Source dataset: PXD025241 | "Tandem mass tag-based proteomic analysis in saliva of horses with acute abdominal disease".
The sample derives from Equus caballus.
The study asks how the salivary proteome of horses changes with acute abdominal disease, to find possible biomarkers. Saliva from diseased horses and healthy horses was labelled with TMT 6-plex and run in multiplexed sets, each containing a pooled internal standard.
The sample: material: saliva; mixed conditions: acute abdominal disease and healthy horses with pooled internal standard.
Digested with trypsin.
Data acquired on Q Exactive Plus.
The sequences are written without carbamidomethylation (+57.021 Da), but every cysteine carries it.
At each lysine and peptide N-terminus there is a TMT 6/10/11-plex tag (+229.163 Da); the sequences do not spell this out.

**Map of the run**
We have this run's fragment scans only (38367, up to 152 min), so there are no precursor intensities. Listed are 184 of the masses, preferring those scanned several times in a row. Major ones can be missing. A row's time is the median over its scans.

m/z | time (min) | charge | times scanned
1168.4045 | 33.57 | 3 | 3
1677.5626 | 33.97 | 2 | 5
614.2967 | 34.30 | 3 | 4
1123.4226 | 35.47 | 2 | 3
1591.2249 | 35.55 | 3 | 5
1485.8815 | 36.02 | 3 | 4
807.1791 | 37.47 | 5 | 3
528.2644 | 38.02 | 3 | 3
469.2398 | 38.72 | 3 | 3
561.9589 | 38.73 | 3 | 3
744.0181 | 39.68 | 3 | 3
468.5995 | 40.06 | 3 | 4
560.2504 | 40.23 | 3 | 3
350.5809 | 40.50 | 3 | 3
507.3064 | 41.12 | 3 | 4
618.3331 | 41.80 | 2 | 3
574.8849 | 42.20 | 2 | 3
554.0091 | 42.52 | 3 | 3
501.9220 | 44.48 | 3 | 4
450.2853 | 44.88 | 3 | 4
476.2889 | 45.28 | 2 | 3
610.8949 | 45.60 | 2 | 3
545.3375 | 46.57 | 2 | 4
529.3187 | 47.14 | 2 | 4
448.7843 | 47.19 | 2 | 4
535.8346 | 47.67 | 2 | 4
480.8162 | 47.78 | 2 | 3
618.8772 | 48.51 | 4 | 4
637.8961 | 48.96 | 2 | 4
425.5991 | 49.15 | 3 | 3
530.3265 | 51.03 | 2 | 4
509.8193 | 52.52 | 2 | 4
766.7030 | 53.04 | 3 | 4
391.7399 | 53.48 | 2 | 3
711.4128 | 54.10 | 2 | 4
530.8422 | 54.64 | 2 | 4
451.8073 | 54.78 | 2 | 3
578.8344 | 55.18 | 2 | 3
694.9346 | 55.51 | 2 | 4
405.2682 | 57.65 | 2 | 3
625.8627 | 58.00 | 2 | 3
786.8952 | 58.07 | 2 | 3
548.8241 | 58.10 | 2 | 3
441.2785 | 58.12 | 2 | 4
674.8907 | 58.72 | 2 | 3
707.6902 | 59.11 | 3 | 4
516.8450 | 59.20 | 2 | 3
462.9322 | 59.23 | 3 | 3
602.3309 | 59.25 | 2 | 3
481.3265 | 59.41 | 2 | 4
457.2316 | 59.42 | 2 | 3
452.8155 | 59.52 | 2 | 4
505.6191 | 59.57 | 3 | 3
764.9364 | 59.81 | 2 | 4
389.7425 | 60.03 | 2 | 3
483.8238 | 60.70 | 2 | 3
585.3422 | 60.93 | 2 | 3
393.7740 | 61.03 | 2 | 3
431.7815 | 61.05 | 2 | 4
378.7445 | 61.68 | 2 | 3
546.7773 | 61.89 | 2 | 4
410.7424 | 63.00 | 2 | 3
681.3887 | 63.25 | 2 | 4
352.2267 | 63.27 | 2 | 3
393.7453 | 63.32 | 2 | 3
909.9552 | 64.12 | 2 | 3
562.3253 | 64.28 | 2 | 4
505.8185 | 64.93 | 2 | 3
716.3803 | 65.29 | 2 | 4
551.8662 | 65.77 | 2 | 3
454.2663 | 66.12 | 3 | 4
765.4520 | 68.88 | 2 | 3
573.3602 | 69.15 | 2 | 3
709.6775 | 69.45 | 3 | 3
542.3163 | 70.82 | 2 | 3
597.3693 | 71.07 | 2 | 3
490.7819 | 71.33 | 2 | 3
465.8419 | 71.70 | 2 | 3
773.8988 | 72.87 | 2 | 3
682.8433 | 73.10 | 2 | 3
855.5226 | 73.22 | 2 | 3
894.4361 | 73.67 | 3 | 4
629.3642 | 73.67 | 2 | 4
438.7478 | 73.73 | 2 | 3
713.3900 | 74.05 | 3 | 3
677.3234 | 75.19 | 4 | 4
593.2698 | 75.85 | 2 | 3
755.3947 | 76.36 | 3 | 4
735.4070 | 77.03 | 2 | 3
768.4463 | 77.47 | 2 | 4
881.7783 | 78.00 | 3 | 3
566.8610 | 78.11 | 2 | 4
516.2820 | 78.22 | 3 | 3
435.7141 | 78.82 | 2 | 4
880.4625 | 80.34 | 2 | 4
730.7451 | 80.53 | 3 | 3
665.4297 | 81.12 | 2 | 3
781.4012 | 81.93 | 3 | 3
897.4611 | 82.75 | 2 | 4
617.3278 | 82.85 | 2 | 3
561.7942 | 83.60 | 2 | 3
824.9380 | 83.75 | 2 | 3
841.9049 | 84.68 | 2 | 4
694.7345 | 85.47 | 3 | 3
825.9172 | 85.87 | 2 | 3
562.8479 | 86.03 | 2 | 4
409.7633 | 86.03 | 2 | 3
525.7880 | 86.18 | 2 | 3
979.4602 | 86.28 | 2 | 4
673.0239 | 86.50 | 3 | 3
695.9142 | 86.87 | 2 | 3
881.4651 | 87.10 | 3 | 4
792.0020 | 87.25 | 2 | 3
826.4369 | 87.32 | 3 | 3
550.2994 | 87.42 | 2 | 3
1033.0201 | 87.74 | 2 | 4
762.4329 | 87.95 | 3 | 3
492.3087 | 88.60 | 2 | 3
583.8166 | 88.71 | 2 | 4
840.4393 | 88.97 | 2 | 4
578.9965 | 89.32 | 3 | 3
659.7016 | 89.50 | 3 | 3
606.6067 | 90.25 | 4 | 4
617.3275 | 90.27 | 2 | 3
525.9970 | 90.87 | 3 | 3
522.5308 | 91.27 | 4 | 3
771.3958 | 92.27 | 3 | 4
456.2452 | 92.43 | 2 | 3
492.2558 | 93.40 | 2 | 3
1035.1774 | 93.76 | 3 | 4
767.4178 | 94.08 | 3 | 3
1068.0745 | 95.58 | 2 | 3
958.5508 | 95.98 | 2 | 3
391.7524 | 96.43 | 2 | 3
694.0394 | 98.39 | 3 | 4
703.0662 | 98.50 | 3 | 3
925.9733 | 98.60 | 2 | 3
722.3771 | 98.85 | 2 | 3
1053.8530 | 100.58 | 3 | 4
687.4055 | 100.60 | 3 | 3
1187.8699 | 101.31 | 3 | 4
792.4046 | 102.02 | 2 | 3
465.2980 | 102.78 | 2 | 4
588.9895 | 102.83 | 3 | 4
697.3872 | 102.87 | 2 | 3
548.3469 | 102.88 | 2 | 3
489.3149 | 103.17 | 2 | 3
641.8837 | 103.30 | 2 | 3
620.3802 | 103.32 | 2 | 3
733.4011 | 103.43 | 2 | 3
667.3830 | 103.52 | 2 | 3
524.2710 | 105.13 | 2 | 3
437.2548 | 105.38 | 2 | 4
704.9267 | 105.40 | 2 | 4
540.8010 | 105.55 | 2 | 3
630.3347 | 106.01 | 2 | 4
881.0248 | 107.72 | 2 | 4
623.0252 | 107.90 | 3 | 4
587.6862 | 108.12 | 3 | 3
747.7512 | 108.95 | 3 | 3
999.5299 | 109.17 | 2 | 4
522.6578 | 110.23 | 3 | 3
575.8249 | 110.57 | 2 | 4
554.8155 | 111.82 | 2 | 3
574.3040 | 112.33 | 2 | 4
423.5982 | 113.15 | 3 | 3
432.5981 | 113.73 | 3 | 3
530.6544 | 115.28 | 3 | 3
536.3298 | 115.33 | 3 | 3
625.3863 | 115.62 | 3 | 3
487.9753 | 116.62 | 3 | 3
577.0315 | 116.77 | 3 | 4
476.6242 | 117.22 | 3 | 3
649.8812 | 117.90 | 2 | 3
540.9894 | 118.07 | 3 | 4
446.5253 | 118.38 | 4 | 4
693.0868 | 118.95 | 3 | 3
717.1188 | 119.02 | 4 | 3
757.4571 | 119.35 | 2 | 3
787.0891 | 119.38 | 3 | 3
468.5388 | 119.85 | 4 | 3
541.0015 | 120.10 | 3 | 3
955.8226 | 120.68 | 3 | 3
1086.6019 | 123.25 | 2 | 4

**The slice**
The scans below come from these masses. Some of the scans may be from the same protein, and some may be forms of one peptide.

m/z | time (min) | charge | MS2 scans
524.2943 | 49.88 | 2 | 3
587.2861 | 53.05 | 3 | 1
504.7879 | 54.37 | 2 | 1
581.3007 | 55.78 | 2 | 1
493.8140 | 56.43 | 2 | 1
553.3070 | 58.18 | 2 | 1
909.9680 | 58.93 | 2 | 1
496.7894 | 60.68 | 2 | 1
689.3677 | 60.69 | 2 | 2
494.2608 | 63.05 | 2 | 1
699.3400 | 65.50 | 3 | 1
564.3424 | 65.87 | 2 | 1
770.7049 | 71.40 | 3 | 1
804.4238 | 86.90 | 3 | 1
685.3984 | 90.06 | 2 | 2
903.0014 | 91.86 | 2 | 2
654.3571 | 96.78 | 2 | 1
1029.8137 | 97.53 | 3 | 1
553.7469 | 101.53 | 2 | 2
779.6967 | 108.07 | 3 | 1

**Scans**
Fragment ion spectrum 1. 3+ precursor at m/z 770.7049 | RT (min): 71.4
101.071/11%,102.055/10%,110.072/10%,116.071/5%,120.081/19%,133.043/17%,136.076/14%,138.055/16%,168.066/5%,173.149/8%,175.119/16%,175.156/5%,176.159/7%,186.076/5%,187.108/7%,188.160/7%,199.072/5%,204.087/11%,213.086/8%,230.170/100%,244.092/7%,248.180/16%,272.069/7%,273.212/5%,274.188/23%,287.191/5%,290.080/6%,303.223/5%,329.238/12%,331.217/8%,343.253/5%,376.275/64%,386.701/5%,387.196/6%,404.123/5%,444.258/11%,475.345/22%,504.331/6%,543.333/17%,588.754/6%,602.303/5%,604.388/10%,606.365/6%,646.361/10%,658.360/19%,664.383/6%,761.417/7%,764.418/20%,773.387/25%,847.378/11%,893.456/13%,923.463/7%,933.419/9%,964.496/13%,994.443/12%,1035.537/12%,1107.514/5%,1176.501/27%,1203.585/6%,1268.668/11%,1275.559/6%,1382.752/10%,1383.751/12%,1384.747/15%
Rank 1: VDVDDCQDVAAECEVK
Confidence in the match: confident, 99%
Ion assignments:
- immonium Q, 101.071
- immonium E, 102.055
- immonium C(cam), 133.043
- tag ion, 230.170
- b1, 329.238
- y1, 376.275
- int DCQ, 404.123
- y2, 475.345
- b3, 543.333
- y3, 604.388
- b4, 658.360
- y4, 764.418
- b5, 773.387
- y5, 893.456
- b6, 933.419
- y6, 964.496
- y7, 1035.537
- b8, 1176.501

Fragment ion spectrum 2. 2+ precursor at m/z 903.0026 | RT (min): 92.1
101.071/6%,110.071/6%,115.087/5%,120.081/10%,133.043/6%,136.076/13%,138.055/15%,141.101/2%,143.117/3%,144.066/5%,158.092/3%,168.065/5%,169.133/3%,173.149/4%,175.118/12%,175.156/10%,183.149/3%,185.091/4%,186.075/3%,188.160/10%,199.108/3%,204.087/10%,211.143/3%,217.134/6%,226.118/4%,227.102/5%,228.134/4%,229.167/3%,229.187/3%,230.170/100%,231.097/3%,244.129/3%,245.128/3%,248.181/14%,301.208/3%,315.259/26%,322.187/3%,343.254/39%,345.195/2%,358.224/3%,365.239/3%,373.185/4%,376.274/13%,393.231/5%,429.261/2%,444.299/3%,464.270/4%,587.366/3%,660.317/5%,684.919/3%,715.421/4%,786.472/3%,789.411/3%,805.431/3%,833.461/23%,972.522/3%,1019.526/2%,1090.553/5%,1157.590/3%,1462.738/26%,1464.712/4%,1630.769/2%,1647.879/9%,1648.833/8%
Rank 1: LPFQAADGQVQVFR
Confidence in the match: confident, 99%
Ion assignments:
- immonium Q, 101.071
- immonium F, 120.081
- y1-NH3, 158.092
- y1, 175.118
- tag ion, 230.170
- a1, 315.259
- y2, 322.187
- b1, 343.254
- int PFQ, 373.185
- b3, 587.366
- b4, 715.421
- b5, 786.472
- y7, 833.461
- b7, 972.522
- y9, 1019.526
- y10, 1090.553
- y13, 1462.738

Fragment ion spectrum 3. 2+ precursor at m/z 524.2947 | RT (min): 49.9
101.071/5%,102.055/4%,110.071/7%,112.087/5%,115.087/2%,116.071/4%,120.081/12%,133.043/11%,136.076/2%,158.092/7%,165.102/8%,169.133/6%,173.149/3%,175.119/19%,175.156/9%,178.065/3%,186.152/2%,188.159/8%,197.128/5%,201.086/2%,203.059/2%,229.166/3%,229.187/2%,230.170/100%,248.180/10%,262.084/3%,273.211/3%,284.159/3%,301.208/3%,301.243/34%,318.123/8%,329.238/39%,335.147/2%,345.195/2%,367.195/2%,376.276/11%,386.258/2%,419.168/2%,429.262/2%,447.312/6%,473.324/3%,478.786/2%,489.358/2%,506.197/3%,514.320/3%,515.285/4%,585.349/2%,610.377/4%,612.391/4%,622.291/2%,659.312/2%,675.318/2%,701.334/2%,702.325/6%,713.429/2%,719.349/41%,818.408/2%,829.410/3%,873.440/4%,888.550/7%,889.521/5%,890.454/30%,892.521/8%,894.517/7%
Rank 1: VPVSTCR
Confidence in the match: confident, 98%
Ion assignments:
- immonium R-NH3, 112.087
- immonium C(cam), 133.043
- y1-NH3, 158.092
- y1, 175.119
- tag ion, 230.170
- int PVS, 284.159
- a1, 301.243
- y2-NH3, 318.123
- b1, 329.238
- y2, 335.147
- y3-NH3, 419.168
- y4-NH3, 506.197
- prec-H2O 2+, 515.285
- b4, 612.391
- y5, 622.291
- y6-H2O, 701.334
- y6-NH3, 702.325
- y6, 719.349

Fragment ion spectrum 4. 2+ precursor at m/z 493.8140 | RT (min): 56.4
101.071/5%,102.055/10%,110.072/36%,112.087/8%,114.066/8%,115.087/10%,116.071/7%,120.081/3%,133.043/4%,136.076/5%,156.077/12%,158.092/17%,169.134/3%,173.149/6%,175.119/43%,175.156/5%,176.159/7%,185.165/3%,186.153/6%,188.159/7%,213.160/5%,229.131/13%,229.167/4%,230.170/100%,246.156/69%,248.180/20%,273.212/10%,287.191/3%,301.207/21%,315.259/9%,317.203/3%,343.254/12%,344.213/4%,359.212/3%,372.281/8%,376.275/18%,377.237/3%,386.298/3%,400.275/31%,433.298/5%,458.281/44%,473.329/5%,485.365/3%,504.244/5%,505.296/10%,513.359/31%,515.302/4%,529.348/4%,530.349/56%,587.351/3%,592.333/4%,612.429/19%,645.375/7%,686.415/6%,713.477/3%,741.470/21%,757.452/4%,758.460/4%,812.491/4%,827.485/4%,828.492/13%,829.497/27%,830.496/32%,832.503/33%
Rank 1: AVIVEAR
Confidence in the match: confident, 98%
Ion assignments:
- immonium E, 102.055
- immonium R-NH3, 112.087
- y1-NH3, 158.092
- y1, 175.119
- y2-NH3, 229.131
- tag ion, 230.170
- y2, 246.156
- a1, 273.212
- b1, 301.207
- a2, 372.281
- b2, 400.275
- a3, 485.365
- b3, 513.359
- y5, 587.351
- b4, 612.429
- y6, 686.415
- a5, 713.477
- b5, 741.470

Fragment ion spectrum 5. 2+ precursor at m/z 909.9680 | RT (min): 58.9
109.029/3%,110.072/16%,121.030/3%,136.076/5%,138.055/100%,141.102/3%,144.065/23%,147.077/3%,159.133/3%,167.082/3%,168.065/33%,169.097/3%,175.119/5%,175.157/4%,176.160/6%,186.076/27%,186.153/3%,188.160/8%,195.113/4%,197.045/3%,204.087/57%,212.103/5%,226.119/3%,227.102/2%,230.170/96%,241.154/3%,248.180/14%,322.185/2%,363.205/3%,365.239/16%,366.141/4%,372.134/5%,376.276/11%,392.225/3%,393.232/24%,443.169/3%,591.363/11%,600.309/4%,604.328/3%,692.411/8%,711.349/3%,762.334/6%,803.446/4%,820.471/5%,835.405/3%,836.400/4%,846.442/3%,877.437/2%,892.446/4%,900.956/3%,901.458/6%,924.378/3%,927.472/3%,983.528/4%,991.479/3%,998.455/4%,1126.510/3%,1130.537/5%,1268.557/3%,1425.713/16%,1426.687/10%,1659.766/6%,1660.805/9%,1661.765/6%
Rank 1: YPNCAYQTSQK via the M+1 peak
Confidence in the match: confident, 99%
Ion assignments:
- immonium Y, 136.076
- tag ion, 230.170
- a1, 365.239
- y1, 376.276
- b1, 393.232
- y3, 591.363
- b3, 604.328
- y4, 692.411
- y5-NH3, 803.446
- y5, 820.471
- b5, 835.405
- b5 13C, 836.400
- prec-NH3 2+, 900.956
- prec-NH3 2+ 13C, 901.458
- y6, 983.528
- b6, 998.455
- b7, 1126.510
- y10, 1425.713

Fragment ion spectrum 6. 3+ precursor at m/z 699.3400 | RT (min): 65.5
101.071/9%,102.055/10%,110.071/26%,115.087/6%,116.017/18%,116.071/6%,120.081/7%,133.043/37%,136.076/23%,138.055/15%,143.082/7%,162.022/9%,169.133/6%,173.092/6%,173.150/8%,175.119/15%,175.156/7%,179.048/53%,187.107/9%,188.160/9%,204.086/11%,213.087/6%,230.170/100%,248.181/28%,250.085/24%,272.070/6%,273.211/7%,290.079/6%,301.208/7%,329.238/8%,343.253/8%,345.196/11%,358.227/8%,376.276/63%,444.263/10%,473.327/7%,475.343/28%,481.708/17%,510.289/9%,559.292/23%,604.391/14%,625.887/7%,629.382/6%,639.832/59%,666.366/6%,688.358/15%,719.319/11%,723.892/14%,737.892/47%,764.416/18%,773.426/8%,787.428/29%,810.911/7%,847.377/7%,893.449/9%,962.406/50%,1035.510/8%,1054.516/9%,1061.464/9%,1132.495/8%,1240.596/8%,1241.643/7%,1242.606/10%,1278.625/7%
Relative to scan 1, the neutral mass is about 214.09 Da lighter. The peaks in common include scan 1's b1, y1, y2, y3, y4 and y5. Moved by the same mass: that scan's b4 to 444.263 (b2 here), b5 to 559.292 (b3 here), b6 to 719.319 (b4 here), b8 to 962.406 (b6 here).
Rank 1: VDDCQDVAAECEVK
Confidence in the match: confident, 99%
Ion assignments:
- immonium Q, 101.071
- immonium E, 102.055
- immonium C(cam), 133.043
- tag ion, 230.170
- b1, 329.238
- y1, 376.276
- b2, 444.263
- y2, 475.343
- b3, 559.292
- y3, 604.391
- b4, 719.319
- y4, 764.416
- b5, 847.377
- y5, 893.449
- b6, 962.406
- b7, 1061.464
- b8, 1132.495

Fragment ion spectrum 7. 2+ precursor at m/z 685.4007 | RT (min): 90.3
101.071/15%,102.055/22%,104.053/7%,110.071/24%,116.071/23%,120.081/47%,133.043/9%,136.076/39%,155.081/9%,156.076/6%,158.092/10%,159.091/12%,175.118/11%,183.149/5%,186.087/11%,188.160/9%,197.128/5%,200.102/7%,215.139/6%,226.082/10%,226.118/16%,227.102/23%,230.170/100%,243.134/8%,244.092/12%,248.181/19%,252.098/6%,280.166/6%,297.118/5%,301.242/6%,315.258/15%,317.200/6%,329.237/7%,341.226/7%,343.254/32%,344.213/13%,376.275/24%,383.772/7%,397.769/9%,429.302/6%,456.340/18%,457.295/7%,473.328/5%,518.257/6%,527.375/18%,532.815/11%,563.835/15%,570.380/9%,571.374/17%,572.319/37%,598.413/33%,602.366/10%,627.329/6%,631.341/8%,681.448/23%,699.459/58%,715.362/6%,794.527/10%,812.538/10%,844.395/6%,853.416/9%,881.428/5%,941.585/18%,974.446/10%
Rank 1: IIAATIENAQP
Confidence in the match: confident, 99%
Ion assignments:
- immonium Q, 101.071
- immonium E, 102.055
- y1, 116.071
- y2-H2O, 226.118
- y2-NH3, 227.102
- tag ion, 230.170
- a1, 315.258
- b1, 343.254
- b2, 456.340
- b3, 527.375
- b4, 598.413
- b5-H2O, 681.448
- b5, 699.459
- b6-H2O, 794.527
- b6, 812.538
- b7, 941.585

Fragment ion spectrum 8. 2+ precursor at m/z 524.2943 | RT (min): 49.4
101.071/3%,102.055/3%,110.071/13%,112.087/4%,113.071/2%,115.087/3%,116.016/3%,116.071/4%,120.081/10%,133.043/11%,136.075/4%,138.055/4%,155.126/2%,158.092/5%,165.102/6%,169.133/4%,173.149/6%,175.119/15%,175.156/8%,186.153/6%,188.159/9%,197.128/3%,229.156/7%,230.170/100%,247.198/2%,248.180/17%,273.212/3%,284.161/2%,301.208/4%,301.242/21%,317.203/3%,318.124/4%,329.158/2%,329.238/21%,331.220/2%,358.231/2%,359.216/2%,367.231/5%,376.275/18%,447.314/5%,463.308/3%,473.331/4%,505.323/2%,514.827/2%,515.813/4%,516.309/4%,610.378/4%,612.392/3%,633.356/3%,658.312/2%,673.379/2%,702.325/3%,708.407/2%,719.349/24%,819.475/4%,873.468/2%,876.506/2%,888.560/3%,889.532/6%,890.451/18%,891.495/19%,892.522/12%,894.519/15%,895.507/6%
Same precursor as scan 3. Recurring here: scan 3's b1, b4, y1 and y6.
Rank 1: VPVSTCR
Confidence in the match: probable, 85%
Ion assignments:
- immonium R-NH3, 112.087
- immonium C(cam), 133.043
- y1-NH3, 158.092
- y1, 175.119
- tag ion, 230.170
- a1, 301.242
- y2-NH3, 318.124
- b1, 329.238
- b4, 612.392
- y6-NH3, 702.325
- y6, 719.349
- b6, 873.468

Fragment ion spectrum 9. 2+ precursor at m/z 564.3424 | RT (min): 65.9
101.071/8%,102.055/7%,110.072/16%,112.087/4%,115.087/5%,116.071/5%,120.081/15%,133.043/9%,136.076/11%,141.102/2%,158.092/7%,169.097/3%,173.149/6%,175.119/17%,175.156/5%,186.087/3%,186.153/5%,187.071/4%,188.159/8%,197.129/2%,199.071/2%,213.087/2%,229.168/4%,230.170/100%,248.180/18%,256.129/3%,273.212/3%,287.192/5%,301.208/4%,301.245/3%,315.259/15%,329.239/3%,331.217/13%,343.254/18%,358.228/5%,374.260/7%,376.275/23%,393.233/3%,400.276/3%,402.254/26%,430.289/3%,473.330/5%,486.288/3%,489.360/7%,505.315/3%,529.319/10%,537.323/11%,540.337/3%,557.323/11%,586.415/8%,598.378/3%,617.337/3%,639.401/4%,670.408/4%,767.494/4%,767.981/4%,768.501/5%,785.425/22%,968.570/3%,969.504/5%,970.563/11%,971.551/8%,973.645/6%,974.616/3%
Rank 1: LPASLANGR
Confidence in the match: probable, 95%
Ion assignments:
- immonium R-NH3, 112.087
- y1-NH3, 158.092
- y1, 175.119
- tag ion, 230.170
- a1, 315.259
- b1, 343.254
- b4, 598.378
- y6, 617.337
- y8, 785.425

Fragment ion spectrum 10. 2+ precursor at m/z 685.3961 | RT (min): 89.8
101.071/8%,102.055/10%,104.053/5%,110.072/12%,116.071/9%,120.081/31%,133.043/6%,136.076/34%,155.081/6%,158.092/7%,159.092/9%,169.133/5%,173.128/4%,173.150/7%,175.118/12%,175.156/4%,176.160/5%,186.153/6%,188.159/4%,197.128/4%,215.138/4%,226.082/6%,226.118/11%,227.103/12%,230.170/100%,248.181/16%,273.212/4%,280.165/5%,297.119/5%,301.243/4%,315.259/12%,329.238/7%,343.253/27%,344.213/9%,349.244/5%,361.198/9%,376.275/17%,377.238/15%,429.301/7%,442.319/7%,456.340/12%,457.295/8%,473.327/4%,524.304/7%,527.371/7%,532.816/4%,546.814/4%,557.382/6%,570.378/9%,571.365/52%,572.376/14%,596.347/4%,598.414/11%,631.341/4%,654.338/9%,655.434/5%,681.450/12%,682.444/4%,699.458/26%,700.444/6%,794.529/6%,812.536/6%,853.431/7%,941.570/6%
Same precursor as scan 7. The peaks in common include that scan's b1, b2, b3, b4, b5, b6, b7 and y1.
Rank 1: IIAATIENAQP
Confidence in the match: confident, 99%
Ion assignments:
- immonium Q, 101.071
- immonium E, 102.055
- y1, 116.071
- y2-H2O, 226.118
- y2-NH3, 227.103
- tag ion, 230.170
- a1, 315.259
- b1, 343.253
- b2, 456.340
- b3, 527.371
- b4, 598.414
- b5-H2O, 681.450
- b5, 699.458
- b6-H2O, 794.529
- b6, 812.536
- b7, 941.570

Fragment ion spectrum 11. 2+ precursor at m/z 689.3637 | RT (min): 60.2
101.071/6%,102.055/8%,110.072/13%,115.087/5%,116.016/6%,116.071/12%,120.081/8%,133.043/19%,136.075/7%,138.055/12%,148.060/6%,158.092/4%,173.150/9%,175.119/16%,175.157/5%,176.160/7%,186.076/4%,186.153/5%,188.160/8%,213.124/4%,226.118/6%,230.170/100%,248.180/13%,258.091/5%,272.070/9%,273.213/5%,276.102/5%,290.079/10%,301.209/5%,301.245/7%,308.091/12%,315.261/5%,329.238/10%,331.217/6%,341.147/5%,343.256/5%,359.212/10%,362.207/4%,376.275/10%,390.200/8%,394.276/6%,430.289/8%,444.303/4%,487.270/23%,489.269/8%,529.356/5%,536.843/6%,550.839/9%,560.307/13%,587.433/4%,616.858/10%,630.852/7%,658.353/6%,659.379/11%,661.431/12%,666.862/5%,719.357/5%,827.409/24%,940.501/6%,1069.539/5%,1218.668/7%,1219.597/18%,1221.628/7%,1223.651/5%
Against scan 3, this peptide measures about 330.14 Da heavier. Recurring here: scan 3's y1 and y6. Shifted by that mass: that scan's b1 to 659.379 (b4 here).
Rank 1: CVAVPVSTCR
Confidence in the match: likely, 65%
Ion assignments:
- immonium C(cam), 133.043
- y1-NH3, 158.092
- y1, 175.119
- tag ion, 230.170
- a1, 362.207
- b1, 390.200
- b2, 489.269
- b3, 560.307
- b4, 659.379
- y6, 719.357

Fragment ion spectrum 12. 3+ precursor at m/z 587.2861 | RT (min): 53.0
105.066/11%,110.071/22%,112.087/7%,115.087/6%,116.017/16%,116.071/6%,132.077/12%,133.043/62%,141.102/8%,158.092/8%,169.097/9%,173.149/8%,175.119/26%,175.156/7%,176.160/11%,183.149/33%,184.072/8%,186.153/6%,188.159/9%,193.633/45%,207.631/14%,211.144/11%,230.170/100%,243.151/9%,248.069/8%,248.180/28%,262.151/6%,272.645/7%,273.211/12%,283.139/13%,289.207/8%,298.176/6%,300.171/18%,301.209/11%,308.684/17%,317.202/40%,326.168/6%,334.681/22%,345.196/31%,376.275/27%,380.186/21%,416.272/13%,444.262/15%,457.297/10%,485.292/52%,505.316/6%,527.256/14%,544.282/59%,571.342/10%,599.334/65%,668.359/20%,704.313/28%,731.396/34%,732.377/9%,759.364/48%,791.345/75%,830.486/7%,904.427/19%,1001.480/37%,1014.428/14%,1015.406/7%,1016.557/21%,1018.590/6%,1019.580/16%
Rank 1: SPANCPLSCPANSR
Confidence in the match: confident, 99%
Ion assignments:
- immonium R-NH3, 112.087
- immonium C(cam), 133.043
- y1-NH3, 158.092
- y1, 175.119
- tag ion, 230.170
- y2, 262.151
- y5 2+, 272.645
- int PAN, 283.139
- a1, 289.207
- int PLS, 298.176
- b1, 317.202
- a3, 457.297
- b3, 485.292
- y5-NH3, 527.256
- y5, 544.282
- a4, 571.342
- b4, 599.334
- y6, 704.313
- b5, 759.364
- y7, 791.345
- y8, 904.427
- y9, 1001.480

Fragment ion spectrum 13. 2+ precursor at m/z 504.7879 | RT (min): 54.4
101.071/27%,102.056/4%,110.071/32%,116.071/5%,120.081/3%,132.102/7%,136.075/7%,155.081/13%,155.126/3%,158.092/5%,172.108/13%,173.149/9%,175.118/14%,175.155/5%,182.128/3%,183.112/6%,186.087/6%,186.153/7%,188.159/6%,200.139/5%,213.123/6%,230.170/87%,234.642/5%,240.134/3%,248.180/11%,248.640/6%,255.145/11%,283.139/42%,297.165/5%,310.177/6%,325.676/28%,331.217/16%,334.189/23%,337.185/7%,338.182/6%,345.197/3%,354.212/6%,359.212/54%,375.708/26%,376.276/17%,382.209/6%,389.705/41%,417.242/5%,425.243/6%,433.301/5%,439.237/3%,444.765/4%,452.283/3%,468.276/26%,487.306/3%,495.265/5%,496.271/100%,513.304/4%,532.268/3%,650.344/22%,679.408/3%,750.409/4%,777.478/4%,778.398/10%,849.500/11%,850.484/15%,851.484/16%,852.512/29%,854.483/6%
Rank 1: EHPGQVL
Confidence in the match: likely, 80%
Ion assignments:
- immonium Q, 101.071
- immonium E, 102.056
- immonium H, 110.071
- y1, 132.102
- tag ion, 230.170
- int PGQ, 283.139
- b4 2+, 325.676
- a1, 331.217
- b1, 359.212
- int PGQV, 382.209
- b5 2+, 389.705
- b6 2+, 439.237
- a2, 468.276
- b2, 496.271
- y5, 513.304
- b4, 650.344
- a5, 750.409
- b5, 778.398

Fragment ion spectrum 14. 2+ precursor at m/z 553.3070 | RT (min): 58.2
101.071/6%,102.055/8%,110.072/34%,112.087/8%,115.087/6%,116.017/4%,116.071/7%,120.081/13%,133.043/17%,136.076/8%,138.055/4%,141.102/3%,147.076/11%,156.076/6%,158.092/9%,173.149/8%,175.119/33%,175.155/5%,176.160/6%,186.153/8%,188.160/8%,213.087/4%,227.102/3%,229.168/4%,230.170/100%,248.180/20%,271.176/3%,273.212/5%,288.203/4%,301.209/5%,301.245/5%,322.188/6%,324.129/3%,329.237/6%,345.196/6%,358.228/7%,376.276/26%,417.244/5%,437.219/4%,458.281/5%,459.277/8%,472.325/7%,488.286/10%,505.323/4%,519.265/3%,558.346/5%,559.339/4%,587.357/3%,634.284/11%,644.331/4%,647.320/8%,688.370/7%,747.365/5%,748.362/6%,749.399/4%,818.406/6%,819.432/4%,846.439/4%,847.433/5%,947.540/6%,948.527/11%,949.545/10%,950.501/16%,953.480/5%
Rank 1: SSDDLALR
Confidence in the match: possible, 60%
Ion assignments:
- immonium R-NH3, 112.087
- y1-NH3, 158.092
- y1, 175.119
- tag ion, 230.170
- y2-NH3, 271.176
- y2, 288.203
- y4, 472.325
- b3, 519.265
- y5, 587.357
- b4, 634.284
- b5, 747.365
- b6, 818.406

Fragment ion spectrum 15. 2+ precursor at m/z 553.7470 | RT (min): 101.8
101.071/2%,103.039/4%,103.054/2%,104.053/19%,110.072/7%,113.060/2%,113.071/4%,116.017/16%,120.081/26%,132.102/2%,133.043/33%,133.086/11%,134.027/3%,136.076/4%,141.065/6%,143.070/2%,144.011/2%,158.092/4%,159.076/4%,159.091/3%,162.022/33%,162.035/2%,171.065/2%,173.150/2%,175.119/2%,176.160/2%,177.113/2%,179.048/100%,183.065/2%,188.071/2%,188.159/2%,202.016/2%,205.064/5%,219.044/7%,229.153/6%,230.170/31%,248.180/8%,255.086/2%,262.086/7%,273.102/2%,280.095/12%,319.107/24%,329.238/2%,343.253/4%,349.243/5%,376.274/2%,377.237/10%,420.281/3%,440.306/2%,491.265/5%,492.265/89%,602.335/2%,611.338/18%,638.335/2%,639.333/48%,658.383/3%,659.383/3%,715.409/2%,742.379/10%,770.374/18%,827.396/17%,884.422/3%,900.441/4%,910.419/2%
Rank 1: FDFMGTC
Confidence in the match: confident, 99%
Ion assignments:
- immonium M, 104.053
- immonium F, 120.081
- immonium C(cam), 133.043
- int GT-H2O, 141.065
- int GT, 159.076
- y1, 179.048
- tag ion, 230.170
- y2-H2O, 262.086
- y2, 280.095
- y3-H2O, 319.107
- a1, 349.243
- b1, 377.237
- b2, 492.265
- a3, 611.338
- b3, 639.333
- a4, 742.379
- b4, 770.374
- b5, 827.396

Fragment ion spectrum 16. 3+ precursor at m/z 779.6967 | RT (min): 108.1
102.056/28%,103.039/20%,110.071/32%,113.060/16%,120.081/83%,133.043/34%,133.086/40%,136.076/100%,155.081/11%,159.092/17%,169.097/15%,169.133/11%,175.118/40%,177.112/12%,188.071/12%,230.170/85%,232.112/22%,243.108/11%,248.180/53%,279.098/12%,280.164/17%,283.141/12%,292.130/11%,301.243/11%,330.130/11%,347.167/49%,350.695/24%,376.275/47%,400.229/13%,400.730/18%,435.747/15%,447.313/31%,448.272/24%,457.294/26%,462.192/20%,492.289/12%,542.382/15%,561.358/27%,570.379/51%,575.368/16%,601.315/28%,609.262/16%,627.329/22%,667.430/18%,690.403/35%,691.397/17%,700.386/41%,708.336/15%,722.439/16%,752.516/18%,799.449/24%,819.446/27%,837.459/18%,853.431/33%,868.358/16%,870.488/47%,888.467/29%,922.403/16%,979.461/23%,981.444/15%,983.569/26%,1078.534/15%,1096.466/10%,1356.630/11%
Rank 1: AFLEECVYDLCVFN[Deamidated]GDR
Confidence in the match: confident, 99%
Ion assignments:
- immonium E, 102.056
- immonium F, 120.081
- immonium C(cam), 133.043
- immonium Y, 136.076
- y1, 175.118
- tag ion, 230.170
- y3, 347.167
- b2, 448.272
- y4, 462.192
- b3, 561.358
- y5, 609.262
- b4, 690.403
- y6, 708.336
- b5, 819.446
- y7, 868.358
- b6, 979.461
- y8, 981.444
- b7, 1078.534
- y9, 1096.466
- b9, 1356.630

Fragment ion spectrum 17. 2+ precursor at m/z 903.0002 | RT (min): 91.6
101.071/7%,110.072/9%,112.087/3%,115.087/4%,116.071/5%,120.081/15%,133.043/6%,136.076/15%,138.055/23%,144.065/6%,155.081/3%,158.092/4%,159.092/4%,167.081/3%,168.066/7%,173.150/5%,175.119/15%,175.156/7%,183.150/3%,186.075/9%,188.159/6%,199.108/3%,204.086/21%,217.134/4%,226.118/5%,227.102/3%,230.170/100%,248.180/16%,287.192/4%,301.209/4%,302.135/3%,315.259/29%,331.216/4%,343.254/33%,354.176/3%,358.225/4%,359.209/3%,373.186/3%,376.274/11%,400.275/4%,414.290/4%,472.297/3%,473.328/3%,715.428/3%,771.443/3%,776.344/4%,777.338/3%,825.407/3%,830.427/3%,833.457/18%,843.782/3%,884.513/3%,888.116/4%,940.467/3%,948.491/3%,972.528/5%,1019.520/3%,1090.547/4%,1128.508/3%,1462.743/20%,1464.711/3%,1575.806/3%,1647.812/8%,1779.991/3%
The same precursor as scan 2. The peaks in common include that scan's b1, b4, b7, y1, y7, y9, y10 and y13.
Rank 1: LPFQAADGQVQVFR
Confidence in the match: probable, 85%
Ion assignments:
- immonium Q, 101.071
- immonium R-NH3, 112.087
- immonium F, 120.081
- y1-NH3, 158.092
- y1, 175.119
- tag ion, 230.170
- a1, 315.259
- b1, 343.254
- int PFQ, 373.186
- b4, 715.428
- y7, 833.457
- y8, 948.491
- b7, 972.528
- y9, 1019.520
- y10, 1090.547
- y13, 1462.743

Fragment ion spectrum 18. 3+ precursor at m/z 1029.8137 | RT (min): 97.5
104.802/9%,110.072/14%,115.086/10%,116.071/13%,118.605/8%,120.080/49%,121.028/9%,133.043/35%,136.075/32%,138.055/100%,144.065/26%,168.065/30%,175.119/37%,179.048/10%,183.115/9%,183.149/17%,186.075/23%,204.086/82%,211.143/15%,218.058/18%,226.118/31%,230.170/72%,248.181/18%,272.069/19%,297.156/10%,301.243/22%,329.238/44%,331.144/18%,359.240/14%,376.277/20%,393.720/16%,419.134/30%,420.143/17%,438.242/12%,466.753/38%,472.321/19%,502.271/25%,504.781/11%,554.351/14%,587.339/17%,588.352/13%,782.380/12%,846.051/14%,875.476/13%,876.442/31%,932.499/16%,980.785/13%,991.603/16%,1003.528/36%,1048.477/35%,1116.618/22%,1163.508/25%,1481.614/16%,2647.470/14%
Rank 1: VPQSYAGALCGLCGNFN[Deamidated]GDSSDDLALR
Confidence in the match: probable, 90%
Ion assignments:
- immonium F, 120.080
- immonium C(cam), 133.043
- immonium Y, 136.075
- y1, 175.119
- tag ion, 230.170
- a1, 301.243
- b1, 329.238
- int LCG, 331.144
- y3, 359.240
- y4, 472.321
- b3, 554.351
- y5, 587.339
- b6, 875.476
- y8, 876.442
- b7, 932.499
- b8, 1003.528
- y10, 1048.477
- b9, 1116.618
- y11, 1163.508
- y14, 1481.614

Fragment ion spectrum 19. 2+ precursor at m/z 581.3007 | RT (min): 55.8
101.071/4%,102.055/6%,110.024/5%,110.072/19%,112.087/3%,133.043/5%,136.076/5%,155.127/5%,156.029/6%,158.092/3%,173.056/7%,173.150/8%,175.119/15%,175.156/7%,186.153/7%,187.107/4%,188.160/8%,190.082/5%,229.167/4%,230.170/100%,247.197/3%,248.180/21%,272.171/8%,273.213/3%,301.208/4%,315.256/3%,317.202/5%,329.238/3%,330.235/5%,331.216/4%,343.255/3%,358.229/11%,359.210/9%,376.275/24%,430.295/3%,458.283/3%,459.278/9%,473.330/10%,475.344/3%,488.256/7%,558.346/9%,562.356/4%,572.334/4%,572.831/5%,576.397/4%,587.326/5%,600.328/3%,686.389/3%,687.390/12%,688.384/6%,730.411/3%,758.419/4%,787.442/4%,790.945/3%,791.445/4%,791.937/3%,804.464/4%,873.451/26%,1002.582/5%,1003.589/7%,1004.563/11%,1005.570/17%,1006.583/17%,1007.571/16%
Rank 1: QTVEADVNG
Confidence in the match: confident, 99%
Ion assignments:
- immonium Q, 101.071
- immonium E, 102.055
- y2-NH3, 173.056
- y2, 190.082
- tag ion, 230.170
- a1, 330.235
- b1, 358.229
- b2, 459.278
- b3, 558.346
- b4, 687.390
- b5, 758.419
- b6, 873.451

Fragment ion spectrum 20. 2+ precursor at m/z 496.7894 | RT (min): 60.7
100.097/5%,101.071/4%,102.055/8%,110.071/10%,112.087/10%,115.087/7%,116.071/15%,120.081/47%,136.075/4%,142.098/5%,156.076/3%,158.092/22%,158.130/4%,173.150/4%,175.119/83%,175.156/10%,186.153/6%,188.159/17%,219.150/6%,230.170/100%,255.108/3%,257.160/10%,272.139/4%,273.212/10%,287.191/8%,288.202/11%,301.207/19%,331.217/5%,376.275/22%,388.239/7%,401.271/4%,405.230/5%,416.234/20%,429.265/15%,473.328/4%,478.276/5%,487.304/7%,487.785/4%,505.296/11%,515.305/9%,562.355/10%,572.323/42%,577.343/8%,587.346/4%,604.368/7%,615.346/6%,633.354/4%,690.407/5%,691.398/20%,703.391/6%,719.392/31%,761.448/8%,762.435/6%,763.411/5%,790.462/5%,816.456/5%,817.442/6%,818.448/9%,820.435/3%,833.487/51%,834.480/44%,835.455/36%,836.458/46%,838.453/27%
Rank 1: GEVGFVR
Confidence in the match: confident, 99%
Ion assignments:
- immonium E, 102.055
- immonium R-NH3, 112.087
- immonium F, 120.081
- y1-NH3, 158.092
- y1, 175.119
- tag ion, 230.170
- y2-NH3, 257.160
- b1, 287.191
- a2, 388.239
- b2, 416.234
- y4, 478.276
- a3, 487.304
- prec-H2O 2+, 487.785
- b3, 515.305
- b4, 572.323
- y5, 577.343
- a5, 691.398
- b5, 719.392

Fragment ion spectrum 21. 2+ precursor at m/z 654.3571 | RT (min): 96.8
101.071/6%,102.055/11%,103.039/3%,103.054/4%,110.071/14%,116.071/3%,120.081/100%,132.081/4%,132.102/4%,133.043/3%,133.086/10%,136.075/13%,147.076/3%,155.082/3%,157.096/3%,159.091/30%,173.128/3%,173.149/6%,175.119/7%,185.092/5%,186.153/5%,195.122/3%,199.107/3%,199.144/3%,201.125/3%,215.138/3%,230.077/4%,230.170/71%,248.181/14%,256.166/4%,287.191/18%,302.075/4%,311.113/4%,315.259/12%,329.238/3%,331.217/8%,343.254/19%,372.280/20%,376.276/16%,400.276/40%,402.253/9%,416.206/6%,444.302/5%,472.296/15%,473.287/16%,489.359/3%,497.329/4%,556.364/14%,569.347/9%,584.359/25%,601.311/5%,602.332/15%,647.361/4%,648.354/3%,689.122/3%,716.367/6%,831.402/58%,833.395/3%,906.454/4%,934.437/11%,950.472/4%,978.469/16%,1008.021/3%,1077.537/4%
Rank 1: TAAENDFVVL
Confidence in the match: confident, 99%
Ion assignments:
- immonium E, 102.055
- immonium F, 120.081
- y1, 132.102
- tag ion, 230.170
- b1, 331.217
- b2, 402.253
- b3, 473.287
- b4, 602.332
- b6, 831.402
- y8, 906.454
- a7, 950.472
- b7, 978.469
- b8, 1077.537

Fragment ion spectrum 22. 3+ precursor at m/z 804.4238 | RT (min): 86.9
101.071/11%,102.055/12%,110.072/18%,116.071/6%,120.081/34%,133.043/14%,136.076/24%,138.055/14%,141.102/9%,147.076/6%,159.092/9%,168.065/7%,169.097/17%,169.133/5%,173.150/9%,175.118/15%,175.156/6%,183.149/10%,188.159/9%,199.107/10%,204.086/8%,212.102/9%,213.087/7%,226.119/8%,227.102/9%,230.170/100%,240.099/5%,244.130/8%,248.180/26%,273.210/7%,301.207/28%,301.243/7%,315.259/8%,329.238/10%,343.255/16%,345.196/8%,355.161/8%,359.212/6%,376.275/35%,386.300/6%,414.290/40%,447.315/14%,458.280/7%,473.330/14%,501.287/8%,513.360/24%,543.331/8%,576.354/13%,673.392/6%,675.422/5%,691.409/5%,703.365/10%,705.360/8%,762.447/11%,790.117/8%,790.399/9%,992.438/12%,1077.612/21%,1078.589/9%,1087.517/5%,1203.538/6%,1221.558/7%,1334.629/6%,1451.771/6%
Rank 1: AELCSSDQTLPAFSVEAK
Confidence in the match: confident, 98%
Ion assignments:
- immonium Q, 101.071
- immonium E, 102.055
- immonium F, 120.081
- immonium C(cam), 133.043
- tag ion, 230.170
- a1, 273.210
- b1, 301.207
- y1, 376.275
- y2, 447.315
- b3, 543.331
- y3, 576.354
- y4, 675.422
- b4, 703.365
- y5, 762.447
- b5, 790.399
- b7, 992.438
- y8, 1077.612
- b9-H2O, 1203.538
- b9, 1221.558
- b10, 1334.629

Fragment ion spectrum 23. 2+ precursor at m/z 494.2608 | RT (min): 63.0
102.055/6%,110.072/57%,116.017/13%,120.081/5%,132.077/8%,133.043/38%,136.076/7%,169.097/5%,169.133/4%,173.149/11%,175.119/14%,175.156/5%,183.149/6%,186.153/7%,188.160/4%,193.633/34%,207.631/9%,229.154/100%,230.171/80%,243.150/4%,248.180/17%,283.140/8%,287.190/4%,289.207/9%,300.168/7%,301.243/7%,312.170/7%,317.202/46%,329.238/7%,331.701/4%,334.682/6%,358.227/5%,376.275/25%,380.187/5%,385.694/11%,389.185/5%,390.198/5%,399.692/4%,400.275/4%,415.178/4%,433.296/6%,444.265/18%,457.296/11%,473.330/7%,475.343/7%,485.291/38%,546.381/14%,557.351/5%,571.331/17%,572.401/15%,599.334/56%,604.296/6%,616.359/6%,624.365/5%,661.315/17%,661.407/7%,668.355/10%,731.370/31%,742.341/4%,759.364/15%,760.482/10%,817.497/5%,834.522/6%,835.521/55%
Relative to scan 12, the neutral mass is about 772.33 Da lighter. Shared peaks include scan 12's b1, b3, b4 and b5. Moved by the same mass: scan 12's y9 to 229.154 (y2 here).
Rank 1: SPANCPL
Confidence in the match: probable, 85%
Ion assignments:
- immonium C(cam), 133.043
- y2, 229.154
- tag ion, 230.171
- int PAN, 283.140
- a1, 289.207
- b1, 317.202
- y3, 389.185
- a3, 457.296
- b3, 485.291
- b4, 599.334
- a5, 731.370
- b5-NH3, 742.341
- b5, 759.364

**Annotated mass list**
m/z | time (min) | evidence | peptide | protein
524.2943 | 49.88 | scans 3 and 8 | VPVSTCR | FCGBP
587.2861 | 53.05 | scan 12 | SPANCPLSCPANSR | FCGBP
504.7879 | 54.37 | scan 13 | EHPGQVL (uncertain) | FCGBP, if the peptide is right
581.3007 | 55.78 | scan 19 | QTVEADVNG | KRT16 of Homo sapiens (or a close relative), a contaminant
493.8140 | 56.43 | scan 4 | AVIVEAR | FCGBP
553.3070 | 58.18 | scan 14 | SSDDLALR (uncertain) | FCGBP, if the peptide is right
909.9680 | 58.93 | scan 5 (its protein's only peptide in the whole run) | YPNCAYQTSQK via the M+1 peak | RNASE1 (rests on one peptide)
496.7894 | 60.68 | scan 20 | GEVGFVR | FCGBP
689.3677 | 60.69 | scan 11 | CVAVPVSTCR (uncertain) | FCGBP, if the peptide is right
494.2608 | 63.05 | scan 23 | SPANCPL | FCGBP
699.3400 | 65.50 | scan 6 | VDDCQDVAAECEVK | TXN
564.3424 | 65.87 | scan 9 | LPASLANGR | FCGBP
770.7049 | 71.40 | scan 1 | VDVDDCQDVAAECEVK | TXN
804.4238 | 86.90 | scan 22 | AELCSSDQTLPAFSVEAK | FCGBP
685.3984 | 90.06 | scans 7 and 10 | IIAATIENAQP | KRT16 of Homo sapiens (or a close relative), a contaminant
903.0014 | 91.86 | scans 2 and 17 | LPFQAADGQVQVFR | FCGBP
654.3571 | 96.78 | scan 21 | TAAENDFVVL | -
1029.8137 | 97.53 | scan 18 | VPQSYAGALCGLCGNFN[Deamidated]GDSSDDLALR | FCGBP
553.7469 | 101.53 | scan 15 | FDFMGTC | FCGBP
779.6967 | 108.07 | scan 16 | AFLEECVYDLCVFN[Deamidated]GDR | FCGBP

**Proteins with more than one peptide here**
- Scans 1 and 6: 2 peptides of Thioredoxin (TXN, O97508). These scans cover residues 57-72 of its 105 residues.
- Scans 2, 3, 4, 8, 9, 12, 15, 16, 17, 18, 20, 22 and 23: 11 peptides of Fc gamma binding protein (FCGBP, A0A3Q2I7S8). These scans cover residues 170-176, 202-219, 248-254, 262-270, 398-414, 440-453, 583-589, 625-631, 654-667 and 694-720 of its 2702 residues. Scans 11, 13 and 14 may belong here too.
- Scans 7, 10 and 19: 2 peptides of Keratin, type I cytoskeletal 16 (KRT16, P08779, Homo sapiens), a common contaminant. These scans cover residues 178-188 and 214-222 of its 473 residues.